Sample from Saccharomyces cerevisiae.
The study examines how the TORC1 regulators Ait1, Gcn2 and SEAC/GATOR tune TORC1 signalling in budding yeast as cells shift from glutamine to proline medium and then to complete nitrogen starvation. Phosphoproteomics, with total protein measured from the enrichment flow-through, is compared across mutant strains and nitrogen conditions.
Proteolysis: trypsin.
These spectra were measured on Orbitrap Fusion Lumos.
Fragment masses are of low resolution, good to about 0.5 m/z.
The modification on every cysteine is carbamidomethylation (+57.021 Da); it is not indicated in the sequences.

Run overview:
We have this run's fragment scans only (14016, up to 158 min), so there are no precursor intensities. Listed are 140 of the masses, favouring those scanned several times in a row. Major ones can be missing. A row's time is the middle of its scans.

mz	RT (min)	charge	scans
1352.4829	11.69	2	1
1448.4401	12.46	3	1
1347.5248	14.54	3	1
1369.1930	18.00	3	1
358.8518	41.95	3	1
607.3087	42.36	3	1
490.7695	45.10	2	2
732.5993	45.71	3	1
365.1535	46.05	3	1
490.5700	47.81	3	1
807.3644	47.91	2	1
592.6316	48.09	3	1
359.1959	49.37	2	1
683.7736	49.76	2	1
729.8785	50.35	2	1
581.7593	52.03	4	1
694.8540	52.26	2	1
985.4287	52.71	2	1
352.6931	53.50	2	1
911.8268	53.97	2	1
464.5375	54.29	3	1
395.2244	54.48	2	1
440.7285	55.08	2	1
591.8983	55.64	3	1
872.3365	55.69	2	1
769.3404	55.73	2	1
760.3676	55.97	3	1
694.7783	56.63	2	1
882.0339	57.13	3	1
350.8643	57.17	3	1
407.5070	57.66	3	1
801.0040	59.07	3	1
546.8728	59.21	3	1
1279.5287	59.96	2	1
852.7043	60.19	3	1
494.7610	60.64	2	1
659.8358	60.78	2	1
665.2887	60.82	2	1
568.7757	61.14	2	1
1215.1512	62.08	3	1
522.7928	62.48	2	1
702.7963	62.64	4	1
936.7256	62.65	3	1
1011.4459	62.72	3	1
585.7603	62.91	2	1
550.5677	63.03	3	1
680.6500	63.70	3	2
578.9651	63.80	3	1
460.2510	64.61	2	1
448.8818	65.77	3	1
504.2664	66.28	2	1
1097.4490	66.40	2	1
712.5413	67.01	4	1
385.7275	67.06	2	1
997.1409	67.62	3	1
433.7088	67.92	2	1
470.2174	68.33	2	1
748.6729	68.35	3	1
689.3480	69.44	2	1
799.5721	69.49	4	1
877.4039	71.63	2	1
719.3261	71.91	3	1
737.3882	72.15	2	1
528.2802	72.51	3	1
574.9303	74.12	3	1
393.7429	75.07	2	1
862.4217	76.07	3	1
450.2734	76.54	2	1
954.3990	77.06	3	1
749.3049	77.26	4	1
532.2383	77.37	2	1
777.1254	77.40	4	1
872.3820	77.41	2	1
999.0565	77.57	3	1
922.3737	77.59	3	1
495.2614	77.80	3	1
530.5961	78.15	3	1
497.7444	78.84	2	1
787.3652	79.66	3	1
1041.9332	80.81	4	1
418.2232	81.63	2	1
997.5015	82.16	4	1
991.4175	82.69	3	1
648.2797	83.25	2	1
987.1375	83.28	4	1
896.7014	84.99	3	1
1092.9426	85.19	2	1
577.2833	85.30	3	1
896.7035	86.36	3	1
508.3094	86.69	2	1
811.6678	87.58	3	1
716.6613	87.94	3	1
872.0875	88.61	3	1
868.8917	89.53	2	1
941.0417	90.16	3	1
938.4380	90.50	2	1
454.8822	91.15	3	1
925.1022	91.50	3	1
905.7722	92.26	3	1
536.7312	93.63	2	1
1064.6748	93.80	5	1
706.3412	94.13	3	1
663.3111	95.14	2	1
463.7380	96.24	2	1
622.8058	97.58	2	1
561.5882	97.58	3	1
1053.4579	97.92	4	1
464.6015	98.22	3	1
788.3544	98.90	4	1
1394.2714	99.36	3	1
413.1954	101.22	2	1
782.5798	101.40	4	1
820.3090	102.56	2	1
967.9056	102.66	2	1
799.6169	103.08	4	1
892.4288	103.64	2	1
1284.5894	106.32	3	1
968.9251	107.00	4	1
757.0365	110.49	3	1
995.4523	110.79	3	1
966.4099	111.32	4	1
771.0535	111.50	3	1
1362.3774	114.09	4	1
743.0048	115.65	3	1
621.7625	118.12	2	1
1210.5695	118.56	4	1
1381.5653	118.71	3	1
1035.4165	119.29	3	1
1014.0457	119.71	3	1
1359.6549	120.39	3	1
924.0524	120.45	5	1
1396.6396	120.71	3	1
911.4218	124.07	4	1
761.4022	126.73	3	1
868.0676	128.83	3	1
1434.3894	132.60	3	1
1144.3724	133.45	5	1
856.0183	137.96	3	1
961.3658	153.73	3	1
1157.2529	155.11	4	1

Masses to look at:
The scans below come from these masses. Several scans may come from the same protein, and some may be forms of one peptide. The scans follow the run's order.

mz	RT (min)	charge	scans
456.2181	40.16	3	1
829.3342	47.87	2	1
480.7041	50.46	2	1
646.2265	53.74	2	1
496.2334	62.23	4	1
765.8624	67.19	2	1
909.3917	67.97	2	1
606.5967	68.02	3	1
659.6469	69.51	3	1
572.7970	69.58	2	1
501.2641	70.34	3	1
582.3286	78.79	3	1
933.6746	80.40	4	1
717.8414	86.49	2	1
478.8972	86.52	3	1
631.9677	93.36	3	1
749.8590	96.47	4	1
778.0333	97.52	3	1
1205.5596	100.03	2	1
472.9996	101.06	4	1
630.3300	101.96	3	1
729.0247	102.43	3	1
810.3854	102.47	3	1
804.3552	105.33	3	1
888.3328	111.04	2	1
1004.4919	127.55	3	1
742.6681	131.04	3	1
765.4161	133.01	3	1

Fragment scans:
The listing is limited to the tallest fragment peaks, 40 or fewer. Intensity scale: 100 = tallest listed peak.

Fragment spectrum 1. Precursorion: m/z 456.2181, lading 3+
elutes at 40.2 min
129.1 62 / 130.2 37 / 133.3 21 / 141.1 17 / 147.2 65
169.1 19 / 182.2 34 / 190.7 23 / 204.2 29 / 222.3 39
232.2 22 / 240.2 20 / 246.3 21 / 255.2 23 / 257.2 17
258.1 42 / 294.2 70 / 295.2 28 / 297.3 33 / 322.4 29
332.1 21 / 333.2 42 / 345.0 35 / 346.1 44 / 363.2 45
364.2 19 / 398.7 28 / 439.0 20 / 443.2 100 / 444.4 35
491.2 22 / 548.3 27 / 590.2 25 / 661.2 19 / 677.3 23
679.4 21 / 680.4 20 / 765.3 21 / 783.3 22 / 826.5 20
Interpretation: RHS[Phospho]QTSFPAQK (tentative) or RHSQT[Phospho]SFPAQK (doubtful) or RHSQTS[Phospho]FPAQK (doubtful)
Fragment annotation (first sequence):
a1 or y1-H2O	129.1
y1	147.2
b3-H3PO4++	182.2
b4-H3PO4++	246.3
y2-H2O	257.2
b2	294.2
y3	346.1
b3-H3PO4	363.2
y4	443.2
y4 isotope	444.4
b4-H3PO4	491.2
y5	590.2
y6	677.3
b6-H3PO4	679.4

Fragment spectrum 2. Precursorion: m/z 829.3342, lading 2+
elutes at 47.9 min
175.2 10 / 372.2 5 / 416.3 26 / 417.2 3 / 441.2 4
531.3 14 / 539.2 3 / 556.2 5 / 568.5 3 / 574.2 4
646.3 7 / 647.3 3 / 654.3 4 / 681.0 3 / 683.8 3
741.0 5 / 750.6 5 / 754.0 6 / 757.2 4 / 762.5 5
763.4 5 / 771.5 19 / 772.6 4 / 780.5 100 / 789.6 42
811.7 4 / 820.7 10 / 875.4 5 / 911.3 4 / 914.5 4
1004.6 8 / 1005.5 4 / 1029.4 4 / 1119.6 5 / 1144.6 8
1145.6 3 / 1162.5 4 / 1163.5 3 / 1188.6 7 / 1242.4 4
Interpretation: GTGRS[Phospho]DENDDDLQR (fairly confident)
Fragment annotation:
y1	175.2
b4	372.2
y3	416.3
y3 isotope	417.2
b5-H3PO4	441.2
y4	531.3
b5	539.2
b6-H3PO4	556.2
y5	646.3
y5 isotope	647.3
b6	654.3
p-H3PO4++	780.5
y7	875.4
b9-H3PO4	914.5
y8	1004.6
y8 isotope	1005.5
b10-H3PO4	1029.4
y9	1119.6
b11-H3PO4	1144.6
b11-H3PO4 isotope	1145.6
y10-H3PO4	1188.6
b11	1242.4

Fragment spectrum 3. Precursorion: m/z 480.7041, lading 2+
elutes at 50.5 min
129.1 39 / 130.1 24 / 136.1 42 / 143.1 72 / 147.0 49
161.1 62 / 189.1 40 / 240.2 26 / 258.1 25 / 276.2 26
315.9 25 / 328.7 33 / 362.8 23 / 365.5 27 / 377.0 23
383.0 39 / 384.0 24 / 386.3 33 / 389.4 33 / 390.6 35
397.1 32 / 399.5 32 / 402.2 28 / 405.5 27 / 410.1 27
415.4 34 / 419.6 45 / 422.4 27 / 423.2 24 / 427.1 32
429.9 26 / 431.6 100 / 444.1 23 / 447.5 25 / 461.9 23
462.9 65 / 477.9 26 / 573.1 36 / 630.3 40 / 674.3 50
Interpretation: STTS[Phospho]DIEK (leaning) or STT[Phospho]SDIEK (doubtful)
Fragment annotation (first sequence):
y1-H2O	129.1
y1	147.0
a2	161.1
b2	189.1
y2-H2O	258.1
y2	276.2
y3	389.4
p-H3PO4++	431.6
y5-H3PO4	573.1
y6-H3PO4	674.3

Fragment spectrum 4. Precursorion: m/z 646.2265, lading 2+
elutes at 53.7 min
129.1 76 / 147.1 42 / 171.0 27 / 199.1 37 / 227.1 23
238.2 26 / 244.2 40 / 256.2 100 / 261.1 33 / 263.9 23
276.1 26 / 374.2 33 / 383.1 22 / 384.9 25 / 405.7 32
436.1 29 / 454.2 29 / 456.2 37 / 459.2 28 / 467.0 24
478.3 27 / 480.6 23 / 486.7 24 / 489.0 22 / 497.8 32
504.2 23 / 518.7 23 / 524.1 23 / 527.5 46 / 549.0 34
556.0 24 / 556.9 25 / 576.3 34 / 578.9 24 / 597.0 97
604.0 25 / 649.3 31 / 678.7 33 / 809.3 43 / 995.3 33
Interpretation: S[Phospho]EGECCDLNK (confident)
Fragment annotation:
y1-H2O	129.1
y1	147.1
b2-H3PO4	199.1
b3-H3PO4	256.2
y2	261.1
y3	374.2
b4-H3PO4	384.9
y4 or y8-H2O++	489.0
p-H3PO4++	597.0
y5	649.3
y6	809.3
y8	995.3

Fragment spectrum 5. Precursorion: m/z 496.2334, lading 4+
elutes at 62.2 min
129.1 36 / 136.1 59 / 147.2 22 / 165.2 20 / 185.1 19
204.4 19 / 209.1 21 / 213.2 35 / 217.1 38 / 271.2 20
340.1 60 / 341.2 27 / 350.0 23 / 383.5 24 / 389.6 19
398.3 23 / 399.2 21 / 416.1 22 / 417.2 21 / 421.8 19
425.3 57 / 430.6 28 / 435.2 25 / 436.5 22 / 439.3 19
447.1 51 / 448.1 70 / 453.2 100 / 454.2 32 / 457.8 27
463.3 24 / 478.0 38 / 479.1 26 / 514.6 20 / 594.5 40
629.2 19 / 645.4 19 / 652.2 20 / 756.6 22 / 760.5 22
Interpretation: RNSIPFCNDGIHDT[Phospho]KK (tentative) or RNS[Phospho]IPFCNDGIHDTKK (doubtful)
Fragment annotation (first sequence):
a1 or y1-H2O	129.1
b2++	136.1
y1	147.2
b2	271.2
b3-H2O	340.1
y3-NH3	439.3
b4-H2O	453.2
b4-H2O isotope	454.2
y12++	756.6

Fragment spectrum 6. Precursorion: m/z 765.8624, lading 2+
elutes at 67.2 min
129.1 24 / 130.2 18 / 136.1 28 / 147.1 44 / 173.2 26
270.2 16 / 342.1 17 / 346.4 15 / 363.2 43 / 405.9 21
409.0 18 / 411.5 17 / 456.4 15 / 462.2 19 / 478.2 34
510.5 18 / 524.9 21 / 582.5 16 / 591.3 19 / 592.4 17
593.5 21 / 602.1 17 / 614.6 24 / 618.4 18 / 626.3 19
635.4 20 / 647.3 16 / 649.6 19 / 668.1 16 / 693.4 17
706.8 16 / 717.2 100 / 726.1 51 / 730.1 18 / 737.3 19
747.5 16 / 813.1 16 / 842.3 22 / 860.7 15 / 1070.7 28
Interpretation: IRS[Phospho]SSSLELDSEK (doubtful) or IRSS[Phospho]SSLELDSEK (doubtful) or IRSSS[Phospho]SLELDSEK (doubtful) or IRSSSS[Phospho]LELDSEK (doubtful)
Fragment annotation (first sequence):
y1-H2O	129.1
y1	147.1
b2	270.2
y3	363.2
a3	409.0
y4	478.2
y11-H3PO4++	582.5
y5	591.3
p-H3PO4++	717.2
b8-H3PO4	842.3
b10-H3PO4	1070.7

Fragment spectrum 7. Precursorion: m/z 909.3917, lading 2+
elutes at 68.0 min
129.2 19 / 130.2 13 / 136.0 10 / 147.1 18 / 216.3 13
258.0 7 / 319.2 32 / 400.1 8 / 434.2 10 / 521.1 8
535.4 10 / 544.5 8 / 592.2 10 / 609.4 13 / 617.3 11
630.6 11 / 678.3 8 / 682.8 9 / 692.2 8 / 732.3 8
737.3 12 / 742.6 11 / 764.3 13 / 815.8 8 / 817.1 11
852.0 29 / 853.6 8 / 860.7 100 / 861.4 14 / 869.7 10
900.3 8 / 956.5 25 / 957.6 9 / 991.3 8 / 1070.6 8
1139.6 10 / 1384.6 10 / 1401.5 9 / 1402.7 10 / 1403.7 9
Interpretation: no reliable match

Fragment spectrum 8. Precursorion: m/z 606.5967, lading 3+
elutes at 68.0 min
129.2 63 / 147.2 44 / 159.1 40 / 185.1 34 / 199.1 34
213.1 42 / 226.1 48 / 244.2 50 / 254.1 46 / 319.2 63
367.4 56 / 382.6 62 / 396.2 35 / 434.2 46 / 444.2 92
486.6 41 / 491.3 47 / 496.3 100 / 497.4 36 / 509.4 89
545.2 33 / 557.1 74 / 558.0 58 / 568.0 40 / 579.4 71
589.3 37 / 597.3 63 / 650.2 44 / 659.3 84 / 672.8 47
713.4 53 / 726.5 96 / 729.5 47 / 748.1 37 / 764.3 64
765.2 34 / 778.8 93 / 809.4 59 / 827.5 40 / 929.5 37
Interpretation: RPLETETENS[Phospho]FDGDK (confident)
Fragment annotation:
a1 or y1-H2O	129.2
y1	147.2
a2	226.1
b2	254.1
y3	319.2
b3	367.4
y4	434.2
b4 or y8++	496.3
b5	597.3
y6-H3PO4	650.2
y12++ or b6	726.5
y6	748.1
b13++	778.8
b7	827.5

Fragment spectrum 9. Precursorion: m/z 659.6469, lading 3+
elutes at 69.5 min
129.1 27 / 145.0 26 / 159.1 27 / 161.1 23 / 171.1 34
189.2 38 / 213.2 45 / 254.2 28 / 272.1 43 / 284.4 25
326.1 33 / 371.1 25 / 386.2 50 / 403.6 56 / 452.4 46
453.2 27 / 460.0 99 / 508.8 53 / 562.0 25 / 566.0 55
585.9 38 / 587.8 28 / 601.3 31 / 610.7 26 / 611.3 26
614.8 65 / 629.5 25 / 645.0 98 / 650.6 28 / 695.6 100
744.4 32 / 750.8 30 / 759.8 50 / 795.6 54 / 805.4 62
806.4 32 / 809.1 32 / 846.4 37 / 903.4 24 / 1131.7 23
Interpretation: TSTAETSAPDIPPRS[Phospho]PNR (confident)
Fragment annotation:
y2++	145.0
a2	161.1
b2-H2O	171.1
b2	189.2
b3-H2O or y2-NH3	272.1
y3	386.2
y7++	452.4
y8-H3PO4++	460.0
y8++	508.8
y10-H3PO4++ or y9++	566.0
y11-H3PO4++	601.3
y5-H3PO4	611.3
y10++	614.8
y12-H3PO4++	645.0
y11++	650.6
y13-H3PO4++	695.6
y13++	744.4
y7-H3PO4	805.4
y14++	809.1
b9	846.4
y7	903.4
y9	1131.7

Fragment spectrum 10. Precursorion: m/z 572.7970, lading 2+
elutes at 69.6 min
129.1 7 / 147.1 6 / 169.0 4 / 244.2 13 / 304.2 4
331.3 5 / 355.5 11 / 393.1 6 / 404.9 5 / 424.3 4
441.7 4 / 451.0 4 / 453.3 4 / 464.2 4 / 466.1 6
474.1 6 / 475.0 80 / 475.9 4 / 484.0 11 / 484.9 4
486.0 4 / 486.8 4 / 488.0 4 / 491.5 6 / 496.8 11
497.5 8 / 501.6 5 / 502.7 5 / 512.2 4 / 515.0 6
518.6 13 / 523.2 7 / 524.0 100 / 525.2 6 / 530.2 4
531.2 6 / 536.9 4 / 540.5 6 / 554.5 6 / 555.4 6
Interpretation: no reliable match

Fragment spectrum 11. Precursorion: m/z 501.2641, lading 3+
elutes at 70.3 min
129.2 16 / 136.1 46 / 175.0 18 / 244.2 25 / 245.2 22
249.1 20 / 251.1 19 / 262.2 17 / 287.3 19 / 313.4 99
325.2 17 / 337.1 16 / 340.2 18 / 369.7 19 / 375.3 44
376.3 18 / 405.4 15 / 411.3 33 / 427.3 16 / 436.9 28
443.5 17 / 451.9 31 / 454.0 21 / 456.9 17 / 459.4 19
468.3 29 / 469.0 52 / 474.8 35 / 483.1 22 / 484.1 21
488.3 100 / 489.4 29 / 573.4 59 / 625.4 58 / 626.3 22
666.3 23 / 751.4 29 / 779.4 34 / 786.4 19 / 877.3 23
Interpretation: RNS[Phospho]APSAIHIISR (leaning) or RNSAPS[Phospho]AIHIISR (doubtful)
Fragment annotation (first sequence):
a1	129.2
b2++	136.1
y1	175.0
y2-H2O	244.2
y2	262.2
y5++	313.4
b3-H3PO4	340.2
y6++	369.7
y3	375.3
y7++	405.4
b4-H3PO4 or y11+++	411.3
b12+++ or y12-H2O+++	443.5
p-H3PO4+++	469.0
y4	488.3
y4 isotope	489.4
y5	625.4
y5 isotope	626.3
b7-H3PO4	666.3
b8-H3PO4	779.4
b8	877.3

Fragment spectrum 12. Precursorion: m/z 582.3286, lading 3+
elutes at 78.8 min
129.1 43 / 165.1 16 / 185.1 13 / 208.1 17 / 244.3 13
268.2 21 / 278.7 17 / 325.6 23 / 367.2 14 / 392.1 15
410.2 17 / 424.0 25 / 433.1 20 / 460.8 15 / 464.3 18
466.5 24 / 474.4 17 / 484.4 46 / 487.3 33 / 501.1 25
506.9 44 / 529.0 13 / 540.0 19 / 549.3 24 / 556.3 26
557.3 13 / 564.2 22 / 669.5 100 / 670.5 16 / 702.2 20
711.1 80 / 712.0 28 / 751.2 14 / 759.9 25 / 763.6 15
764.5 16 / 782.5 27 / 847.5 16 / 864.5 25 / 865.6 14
Interpretation: KPPGIVGNTLLS[Phospho]PSRK selected as M+1 (fairly confident)
Fragment annotation:
y1-H2O	129.1
b2-H2O	208.1
y4++	244.3
b9++	433.1
y4	487.3
y14+++ or y15-H3PO4+++	506.9
y5-H3PO4	556.3
y6-H3PO4	669.5
y6-H3PO4 isotope	670.5
y14-H3PO4++ or y13++	711.1
y14++	759.9
b8	763.6
y7-H3PO4	782.5
b9	864.5
b9 isotope	865.6

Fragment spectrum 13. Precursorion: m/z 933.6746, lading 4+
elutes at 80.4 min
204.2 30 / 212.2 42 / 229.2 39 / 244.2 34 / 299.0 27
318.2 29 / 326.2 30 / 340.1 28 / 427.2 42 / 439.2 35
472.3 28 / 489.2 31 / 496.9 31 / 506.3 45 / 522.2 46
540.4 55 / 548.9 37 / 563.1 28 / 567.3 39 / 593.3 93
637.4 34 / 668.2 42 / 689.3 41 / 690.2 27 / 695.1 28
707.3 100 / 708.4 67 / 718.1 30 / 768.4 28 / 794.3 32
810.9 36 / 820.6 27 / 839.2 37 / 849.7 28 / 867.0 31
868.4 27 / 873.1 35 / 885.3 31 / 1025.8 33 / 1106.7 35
Interpretation: NNENESNAITPNNIQQDNSVSNDNGNNINSTSNGK (fairly confident)
Fragment annotation:
y2	204.2
b2	229.2
y3	318.2
b3-H2O	340.1
b4	472.3
y5	506.3
y6	593.3
y7	707.3
y15++	768.4
y8	820.6

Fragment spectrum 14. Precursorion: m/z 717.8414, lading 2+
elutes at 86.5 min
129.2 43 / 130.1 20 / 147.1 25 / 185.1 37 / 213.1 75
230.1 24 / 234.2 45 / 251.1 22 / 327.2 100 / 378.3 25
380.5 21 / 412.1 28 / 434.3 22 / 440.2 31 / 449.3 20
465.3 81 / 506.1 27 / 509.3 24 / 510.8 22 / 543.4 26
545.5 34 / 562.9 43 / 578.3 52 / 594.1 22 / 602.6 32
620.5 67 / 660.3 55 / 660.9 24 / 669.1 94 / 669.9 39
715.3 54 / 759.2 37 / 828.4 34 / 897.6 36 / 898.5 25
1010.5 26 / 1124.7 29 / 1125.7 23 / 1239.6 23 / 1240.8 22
Interpretation: PDNLS[Phospho]LHLSGSSK (confident)
Fragment annotation:
y1-H2O	129.2
y1	147.1
a2	185.1
b2	213.1
y2	234.2
b3	327.2
y4	378.3
b7-H3PO4++	380.5
a4	412.1
b4	440.2
y9-H3PO4++	449.3
y5	465.3
y10-H3PO4++	506.1
b5-H3PO4	509.3
y11-H3PO4++	562.9
y6	578.3
y12-H3PO4++	620.5
p-H3PO4++	669.1
y7	715.3
y8	828.4
y9-H3PO4	897.6
y9-H3PO4 isotope	898.5
y10-H3PO4	1010.5
y11-H3PO4	1124.7
y11-H3PO4 isotope	1125.7
y12-H3PO4	1239.6
y12-H3PO4 isotope	1240.8

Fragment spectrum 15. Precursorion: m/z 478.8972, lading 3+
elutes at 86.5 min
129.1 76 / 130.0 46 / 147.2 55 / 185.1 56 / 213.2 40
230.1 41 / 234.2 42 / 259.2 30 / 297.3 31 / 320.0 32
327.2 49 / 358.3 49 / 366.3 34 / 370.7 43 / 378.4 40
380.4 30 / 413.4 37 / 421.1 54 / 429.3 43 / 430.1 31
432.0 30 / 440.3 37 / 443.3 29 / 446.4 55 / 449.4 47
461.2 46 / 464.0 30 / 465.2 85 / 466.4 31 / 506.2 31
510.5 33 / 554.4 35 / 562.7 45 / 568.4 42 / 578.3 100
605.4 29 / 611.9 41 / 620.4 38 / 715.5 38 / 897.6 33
Same neutral mass as scan 14, at another charge and at about the same time. Recurring here: that scan's b3, b4, y1, y2, y4, y5, y6 and y7.
Interpretation: PDNLS[Phospho]LHLSGSSK (confident)
Fragment annotation:
y1-H2O	129.1
y1	147.2
a2	185.1
b2	213.2
y2	234.2
b3	327.2
y7++	358.3
y4	378.4
b7-H3PO4++	380.4
b7++	429.3
b4	440.3
p-H3PO4+++	446.4
y5	465.2
y5 isotope	466.4
y6	578.3
y11++	611.9
y7	715.5

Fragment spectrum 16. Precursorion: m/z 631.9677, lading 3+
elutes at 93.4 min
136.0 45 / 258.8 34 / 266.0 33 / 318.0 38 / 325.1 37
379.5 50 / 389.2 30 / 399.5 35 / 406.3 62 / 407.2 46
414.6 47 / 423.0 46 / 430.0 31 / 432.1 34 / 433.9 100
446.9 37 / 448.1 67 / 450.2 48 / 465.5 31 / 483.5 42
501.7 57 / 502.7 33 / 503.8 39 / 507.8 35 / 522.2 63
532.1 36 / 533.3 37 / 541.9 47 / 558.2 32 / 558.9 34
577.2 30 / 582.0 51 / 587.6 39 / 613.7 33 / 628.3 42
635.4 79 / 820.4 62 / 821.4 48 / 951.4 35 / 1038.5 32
Interpretation: KHS[Phospho]VPNISMNALDMTR (fairly confident)
Fragment annotation:
y3	407.2
y4	522.2
y5	635.4
y7	820.4
y8	951.4
y9	1038.5

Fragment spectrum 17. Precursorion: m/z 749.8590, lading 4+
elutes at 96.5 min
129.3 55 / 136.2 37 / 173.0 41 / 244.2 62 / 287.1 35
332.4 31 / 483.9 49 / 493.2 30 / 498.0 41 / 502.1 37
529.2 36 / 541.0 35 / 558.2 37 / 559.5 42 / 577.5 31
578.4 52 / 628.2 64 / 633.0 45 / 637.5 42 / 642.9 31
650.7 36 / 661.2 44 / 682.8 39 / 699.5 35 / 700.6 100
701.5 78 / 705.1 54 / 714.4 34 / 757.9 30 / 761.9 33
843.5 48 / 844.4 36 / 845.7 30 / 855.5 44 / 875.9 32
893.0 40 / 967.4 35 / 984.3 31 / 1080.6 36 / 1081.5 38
Interpretation: SKNDS[Phospho]PSDTSIVYETVIHDNDLNKPK (tentative) or S[Phospho]KNDSPSDTSIVYETVIHDNDLNKPK (tentative) or SKNDSPS[Phospho]DTSIVYETVIHDNDLNKPK (doubtful)
Fragment annotation (first sequence):
imm Y	136.2
y2	244.2
y6	714.4
y13++ or b20+++	761.9
y14++	843.5
b23+++	875.9
y15++	893.0
y9	1080.6

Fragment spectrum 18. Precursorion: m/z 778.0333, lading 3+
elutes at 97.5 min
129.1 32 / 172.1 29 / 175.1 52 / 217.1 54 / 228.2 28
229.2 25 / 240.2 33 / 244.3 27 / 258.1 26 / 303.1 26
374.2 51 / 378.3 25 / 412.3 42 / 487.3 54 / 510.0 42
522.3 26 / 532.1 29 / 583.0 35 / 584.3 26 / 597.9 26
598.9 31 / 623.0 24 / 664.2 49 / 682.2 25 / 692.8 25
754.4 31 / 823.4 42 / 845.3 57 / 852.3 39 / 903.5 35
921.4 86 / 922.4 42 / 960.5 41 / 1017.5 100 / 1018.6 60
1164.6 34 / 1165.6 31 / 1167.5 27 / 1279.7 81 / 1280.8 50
Interpretation: RAS[Phospho]DATLGSIDFGDDENIAKR selected as M+1 (confident)
Fragment annotation:
a1	129.1
y1	175.1
b2	228.2
y4++	244.3
y2	303.1
y3	374.2
b4-H3PO4	412.3
y4	487.3
b4	510.0
y10++	583.0
b6-H3PO4 or b11++	584.3
b6-H2O	664.2
b6	682.2
b8-H3PO4	754.4
y7	845.3
b8	852.3
b9-H2O	921.4
b9-H2O isotope	922.4
y8	960.5
y9	1017.5
y9 isotope	1018.6
y10	1164.6
y10 isotope	1165.6
b11	1167.5
y11	1279.7
y11 isotope	1280.8

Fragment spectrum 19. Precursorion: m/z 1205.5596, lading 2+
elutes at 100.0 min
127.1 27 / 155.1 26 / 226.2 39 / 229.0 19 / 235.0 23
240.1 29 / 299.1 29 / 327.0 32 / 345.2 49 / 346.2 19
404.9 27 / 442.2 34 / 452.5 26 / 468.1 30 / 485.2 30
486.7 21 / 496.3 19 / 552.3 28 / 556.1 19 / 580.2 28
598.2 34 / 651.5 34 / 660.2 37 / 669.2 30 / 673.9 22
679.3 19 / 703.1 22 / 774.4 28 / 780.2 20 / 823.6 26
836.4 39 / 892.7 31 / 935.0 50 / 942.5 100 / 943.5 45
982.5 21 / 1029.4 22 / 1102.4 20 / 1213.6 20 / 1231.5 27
Interpretation: S[Phospho]GSIGTLANANIDSSPANNSNPTK (leaning) or SGSIGT[Phospho]LANANIDSSPANNSNPTK (doubtful) or SGS[Phospho]IGTLANANIDSSPANNSNPTK (doubtful)
Fragment annotation (first sequence):
b2-H3PO4	127.1
b4-H3PO4	327.0
y3	345.2
y4-NH3	442.2
b6-H3PO4	485.2
b7-H3PO4	598.2
y6	660.2
b8-H3PO4	669.2
y7	774.4
y9	942.5
y9 isotope	943.5
y10	1029.4
y12-H2O	1213.6
y12	1231.5

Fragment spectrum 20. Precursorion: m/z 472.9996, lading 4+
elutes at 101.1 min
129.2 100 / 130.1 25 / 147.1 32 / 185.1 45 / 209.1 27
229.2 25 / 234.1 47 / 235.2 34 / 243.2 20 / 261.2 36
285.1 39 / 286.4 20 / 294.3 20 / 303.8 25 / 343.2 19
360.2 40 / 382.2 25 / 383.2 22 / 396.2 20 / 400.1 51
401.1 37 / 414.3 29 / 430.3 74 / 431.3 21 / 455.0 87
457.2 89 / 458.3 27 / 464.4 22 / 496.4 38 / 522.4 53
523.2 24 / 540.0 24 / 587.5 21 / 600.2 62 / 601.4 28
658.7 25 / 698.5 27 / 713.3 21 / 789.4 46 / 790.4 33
Interpretation: DFHAELST[Phospho]PLLKPVNK (fairly confident) or DFHAELS[Phospho]TPLLKPVNK (doubtful)
Fragment annotation (first sequence):
y1	147.1
y4++	229.2
y2-H2O	243.2
y2	261.2
y8+++	303.8
y3-NH3	343.2
y3	360.2
b3-H2O	382.2
b3	400.1
y8++	455.0
y4	457.2
y4 isotope	458.3
y9-H3PO4++	496.4
b9++ or y10-H3PO4++	540.0
b10-H2O++	587.5
b5	600.2
b5 isotope	601.4
y6	698.5
b6	713.3

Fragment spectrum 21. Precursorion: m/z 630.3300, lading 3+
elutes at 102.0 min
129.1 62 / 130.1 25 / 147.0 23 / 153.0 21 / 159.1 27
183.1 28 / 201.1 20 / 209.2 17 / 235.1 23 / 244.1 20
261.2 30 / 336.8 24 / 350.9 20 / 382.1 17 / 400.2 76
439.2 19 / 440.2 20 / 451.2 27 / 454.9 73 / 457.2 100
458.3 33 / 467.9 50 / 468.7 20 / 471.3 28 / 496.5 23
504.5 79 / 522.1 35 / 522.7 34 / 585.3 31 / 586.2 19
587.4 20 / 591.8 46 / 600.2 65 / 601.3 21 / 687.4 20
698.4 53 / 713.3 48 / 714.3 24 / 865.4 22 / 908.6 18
Same neutral mass as scan 20, in a different charge state. Recurring here: that scan's b3, b5, b6, y1, y2, y4, y6 and y8++.
Interpretation: DFHAELST[Phospho]PLLKPVNK (fairly confident) or DFHAELS[Phospho]TPLLKPVNK (doubtful)
Fragment annotation (first sequence):
y1-H2O	129.1
y1	147.0
a2	235.1
y2-NH3	244.1
y2	261.2
b3-H2O	382.1
b3	400.2
y4-H2O	439.2
y4-NH3	440.2
y8++	454.9
y4	457.2
y4 isotope	458.3
b4	471.3
y9-H3PO4++	496.5
y5	585.3
b10-H2O++	587.4
b5	600.2
b5 isotope	601.3
y6	698.4
b6	713.3
b6 isotope	714.3
y8	908.6

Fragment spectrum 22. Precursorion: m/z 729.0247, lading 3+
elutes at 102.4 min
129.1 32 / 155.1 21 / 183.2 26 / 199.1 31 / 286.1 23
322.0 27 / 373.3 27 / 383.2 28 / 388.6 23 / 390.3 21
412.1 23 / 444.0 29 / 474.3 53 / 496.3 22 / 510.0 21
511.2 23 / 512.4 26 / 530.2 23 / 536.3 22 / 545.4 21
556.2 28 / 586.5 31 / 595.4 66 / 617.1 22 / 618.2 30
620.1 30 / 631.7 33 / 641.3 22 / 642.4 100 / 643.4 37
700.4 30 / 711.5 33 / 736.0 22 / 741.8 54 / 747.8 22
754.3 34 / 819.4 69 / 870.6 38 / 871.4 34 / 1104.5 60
Interpretation: SRASQSSDS[Phospho]ESIEVPTAILK (tentative) or SRASQSSDSES[Phospho]IEVPTAILK (tentative)
Fragment annotation (first sequence):
y1-H2O	129.1
y6++	322.0
y3	373.3
b5	530.2
y10++	536.3
y5	545.4
y6	642.4
y6 isotope	643.4
y19+++	700.4
y14-H3PO4++	736.0
y13++	741.8
b8	819.4
y8	870.6

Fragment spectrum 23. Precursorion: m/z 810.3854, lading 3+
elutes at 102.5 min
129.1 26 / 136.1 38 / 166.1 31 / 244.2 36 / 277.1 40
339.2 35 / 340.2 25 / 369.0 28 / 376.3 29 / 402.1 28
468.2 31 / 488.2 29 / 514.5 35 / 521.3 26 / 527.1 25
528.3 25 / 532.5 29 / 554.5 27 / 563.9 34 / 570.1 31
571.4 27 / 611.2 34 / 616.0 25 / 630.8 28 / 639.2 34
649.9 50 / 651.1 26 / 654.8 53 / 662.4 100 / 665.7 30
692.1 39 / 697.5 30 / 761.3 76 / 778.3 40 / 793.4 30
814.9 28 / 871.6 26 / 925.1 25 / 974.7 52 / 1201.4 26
Interpretation: QDIENLTIGGGNNNDIVGNDNDK (tentative)
Fragment annotation:
y1-H2O	129.1
b2	244.2
b3-H2O	339.2
y3	376.3
b4-H2O	468.2
b10++	521.3
b13-H2O++	654.8
y6	662.4
y7	761.3
b15++	778.3

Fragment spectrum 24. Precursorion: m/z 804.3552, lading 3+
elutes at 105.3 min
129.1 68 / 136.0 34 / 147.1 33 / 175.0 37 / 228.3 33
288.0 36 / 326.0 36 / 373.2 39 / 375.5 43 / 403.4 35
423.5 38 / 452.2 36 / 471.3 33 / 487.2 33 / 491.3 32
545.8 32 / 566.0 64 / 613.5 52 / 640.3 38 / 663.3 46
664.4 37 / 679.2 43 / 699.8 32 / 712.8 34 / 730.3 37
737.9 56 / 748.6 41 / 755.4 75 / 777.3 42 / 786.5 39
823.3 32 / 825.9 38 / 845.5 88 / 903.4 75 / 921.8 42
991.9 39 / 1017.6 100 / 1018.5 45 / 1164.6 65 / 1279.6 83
Interpretation: RAS[Phospho]DAT[Phospho]LGSIDFGDDENIAKR (leaning) or RAS[Phospho]DATLGS[Phospho]IDFGDDENIAKR (doubtful)
Fragment annotation (first sequence):
a1	129.1
y1	175.0
b2	228.3
y7++	423.5
y4	487.2
y11++	640.3
y6	730.3
b7-H3PO4	777.3
y15++	825.9
y7	845.5
y9	1017.6
y9 isotope	1018.5
y10	1164.6
y11	1279.6

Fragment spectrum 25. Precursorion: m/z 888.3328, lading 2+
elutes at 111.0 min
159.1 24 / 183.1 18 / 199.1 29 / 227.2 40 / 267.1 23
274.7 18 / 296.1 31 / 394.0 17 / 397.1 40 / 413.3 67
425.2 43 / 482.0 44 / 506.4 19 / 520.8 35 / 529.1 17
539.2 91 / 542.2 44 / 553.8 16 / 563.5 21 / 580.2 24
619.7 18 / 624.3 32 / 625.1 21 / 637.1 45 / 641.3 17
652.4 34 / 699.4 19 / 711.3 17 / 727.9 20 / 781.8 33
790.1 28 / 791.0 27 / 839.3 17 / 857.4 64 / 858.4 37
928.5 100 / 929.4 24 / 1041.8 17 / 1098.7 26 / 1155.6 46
Interpretation: [Acetyl]-S[Phospho]DS[Phospho]EGGLASEVEHEK (confident)
Fragment annotation:
b2-H3PO4	227.2
b3-H3PO4	394.0
y3	413.3
y4	542.2
b5-H3PO4	580.2
b6-H3PO4	637.1
y5	641.3
y7	857.4
y7 isotope	858.4
y8	928.5
y8 isotope	929.4
y10	1098.7
y11	1155.6

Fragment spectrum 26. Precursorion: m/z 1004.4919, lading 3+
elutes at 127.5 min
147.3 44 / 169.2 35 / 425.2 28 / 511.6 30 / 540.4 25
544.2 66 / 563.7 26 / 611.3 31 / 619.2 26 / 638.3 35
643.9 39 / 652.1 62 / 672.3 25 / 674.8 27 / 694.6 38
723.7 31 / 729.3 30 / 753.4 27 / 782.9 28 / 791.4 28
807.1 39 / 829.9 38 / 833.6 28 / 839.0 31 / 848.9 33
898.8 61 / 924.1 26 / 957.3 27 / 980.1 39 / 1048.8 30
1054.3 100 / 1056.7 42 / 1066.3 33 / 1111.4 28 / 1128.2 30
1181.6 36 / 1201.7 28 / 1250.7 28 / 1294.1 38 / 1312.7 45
Interpretation: no peptide assigned

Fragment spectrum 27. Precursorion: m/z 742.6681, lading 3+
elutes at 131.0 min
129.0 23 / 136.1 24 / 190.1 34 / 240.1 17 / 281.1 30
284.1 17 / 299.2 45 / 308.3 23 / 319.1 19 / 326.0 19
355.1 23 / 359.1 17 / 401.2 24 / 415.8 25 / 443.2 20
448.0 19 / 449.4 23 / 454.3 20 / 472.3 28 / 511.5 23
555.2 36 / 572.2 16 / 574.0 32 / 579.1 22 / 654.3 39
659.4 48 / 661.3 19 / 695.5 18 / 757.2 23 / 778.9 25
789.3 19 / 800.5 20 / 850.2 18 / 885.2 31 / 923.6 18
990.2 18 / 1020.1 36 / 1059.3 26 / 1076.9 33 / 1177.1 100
Interpretation: unidentified

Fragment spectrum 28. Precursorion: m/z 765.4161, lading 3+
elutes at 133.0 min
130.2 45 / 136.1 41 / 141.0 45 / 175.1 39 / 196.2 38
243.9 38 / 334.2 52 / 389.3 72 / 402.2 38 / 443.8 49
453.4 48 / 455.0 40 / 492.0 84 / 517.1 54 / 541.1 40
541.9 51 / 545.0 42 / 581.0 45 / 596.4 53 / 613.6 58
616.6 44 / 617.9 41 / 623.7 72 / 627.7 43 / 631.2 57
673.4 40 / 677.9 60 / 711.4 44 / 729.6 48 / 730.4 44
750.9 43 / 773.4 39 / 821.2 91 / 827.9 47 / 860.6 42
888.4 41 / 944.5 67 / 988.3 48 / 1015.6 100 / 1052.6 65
Interpretation: KTS[Phospho]TGLQLEQLANTNLLTIR (doubtful) or KT[Phospho]STGLQLEQLANTNLLTIR (doubtful) or KTST[Phospho]GLQLEQLANTNLLTIR (doubtful)
Fragment annotation (first sequence):
y1	175.1
y3	389.3
y6	729.6
y8	944.5
y9	1015.6

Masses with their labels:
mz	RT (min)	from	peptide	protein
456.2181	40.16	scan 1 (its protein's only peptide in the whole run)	RHS[Phospho]QTSFPAQK (site uncertain)	MOB2 (rests on one peptide)
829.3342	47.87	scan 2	GTGRS[Phospho]DENDDDLQR	ENT1
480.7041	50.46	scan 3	STTS[Phospho]DIEK (site uncertain)	RSC4
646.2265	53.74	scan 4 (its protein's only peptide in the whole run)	S[Phospho]EGECCDLNK	ZRT3 (rests on one peptide)
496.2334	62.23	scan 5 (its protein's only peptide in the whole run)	RNSIPFCNDGIHDT[Phospho]KK (site uncertain)	STB6 (rests on one peptide)
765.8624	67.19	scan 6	IRS[Phospho]SSSLELDSEK (site uncertain)	IMH1
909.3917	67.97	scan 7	unknown	-
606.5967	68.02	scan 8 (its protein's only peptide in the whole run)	RPLETETENS[Phospho]FDGDK	DRN1 (rests on one peptide)
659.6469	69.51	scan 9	TSTAETSAPDIPPRS[Phospho]PNR	YDR239C
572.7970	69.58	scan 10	unknown	-
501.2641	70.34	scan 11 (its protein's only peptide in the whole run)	RNS[Phospho]APSAIHIISR (site uncertain)	EMP65 (rests on one peptide)
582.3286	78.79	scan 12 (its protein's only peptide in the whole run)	KPPGIVGNTLLS[Phospho]PSRK selected as M+1	MVB12 (rests on one peptide)
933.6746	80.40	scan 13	NNENESNAITPNNIQQDNSVSNDNGNNINSTSNGK	RHO3
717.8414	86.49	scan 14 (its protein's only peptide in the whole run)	PDNLS[Phospho]LHLSGSSK	FUR4 (rests on one peptide)
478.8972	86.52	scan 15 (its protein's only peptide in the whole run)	PDNLS[Phospho]LHLSGSSK	FUR4 (rests on one peptide)
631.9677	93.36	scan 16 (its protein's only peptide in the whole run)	KHS[Phospho]VPNISMNALDMTR	SOL2 (rests on one peptide)
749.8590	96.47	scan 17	SKNDS[Phospho]PSDTSIVYETVIHDNDLNKPK (site uncertain)	NPL6
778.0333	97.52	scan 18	RAS[Phospho]DATLGSIDFGDDENIAKR selected as M+1	YCF1
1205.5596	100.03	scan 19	S[Phospho]GSIGTLANANIDSSPANNSNPTK (site uncertain)	IMH1
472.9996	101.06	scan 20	DFHAELST[Phospho]PLLKPVNK (site uncertain)	LYS21
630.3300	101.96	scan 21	DFHAELST[Phospho]PLLKPVNK (site uncertain)	LYS21
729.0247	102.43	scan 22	SRASQSSDS[Phospho]ESIEVPTAILK (site uncertain)	VPS13
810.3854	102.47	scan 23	QDIENLTIGGGNNNDIVGNDNDK (uncertain)	RSC4, if the peptide is right
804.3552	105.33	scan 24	RAS[Phospho]DAT[Phospho]LGSIDFGDDENIAKR (site uncertain)	YCF1
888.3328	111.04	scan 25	[Acetyl]-S[Phospho]DS[Phospho]EGGLASEVEHEK	NPL6
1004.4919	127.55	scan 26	unknown	-
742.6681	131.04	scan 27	unknown	-
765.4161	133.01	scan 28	KTS[Phospho]TGLQLEQLANTNLLTIR (site uncertain)	YGR250C

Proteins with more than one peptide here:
- Scans 6 and 19: 2 peptides of Golgin IMH1 (IMH1, Q06704). These scans cover residues 825-848 and 852-864 of its 911 residues.
- Scans 17 and 25: 2 peptides of Chromatin structure-remodeling complex subunit RSC7 (NPL6, P32832). These scans cover residues 2-16 and 374-399 of its 435 residues.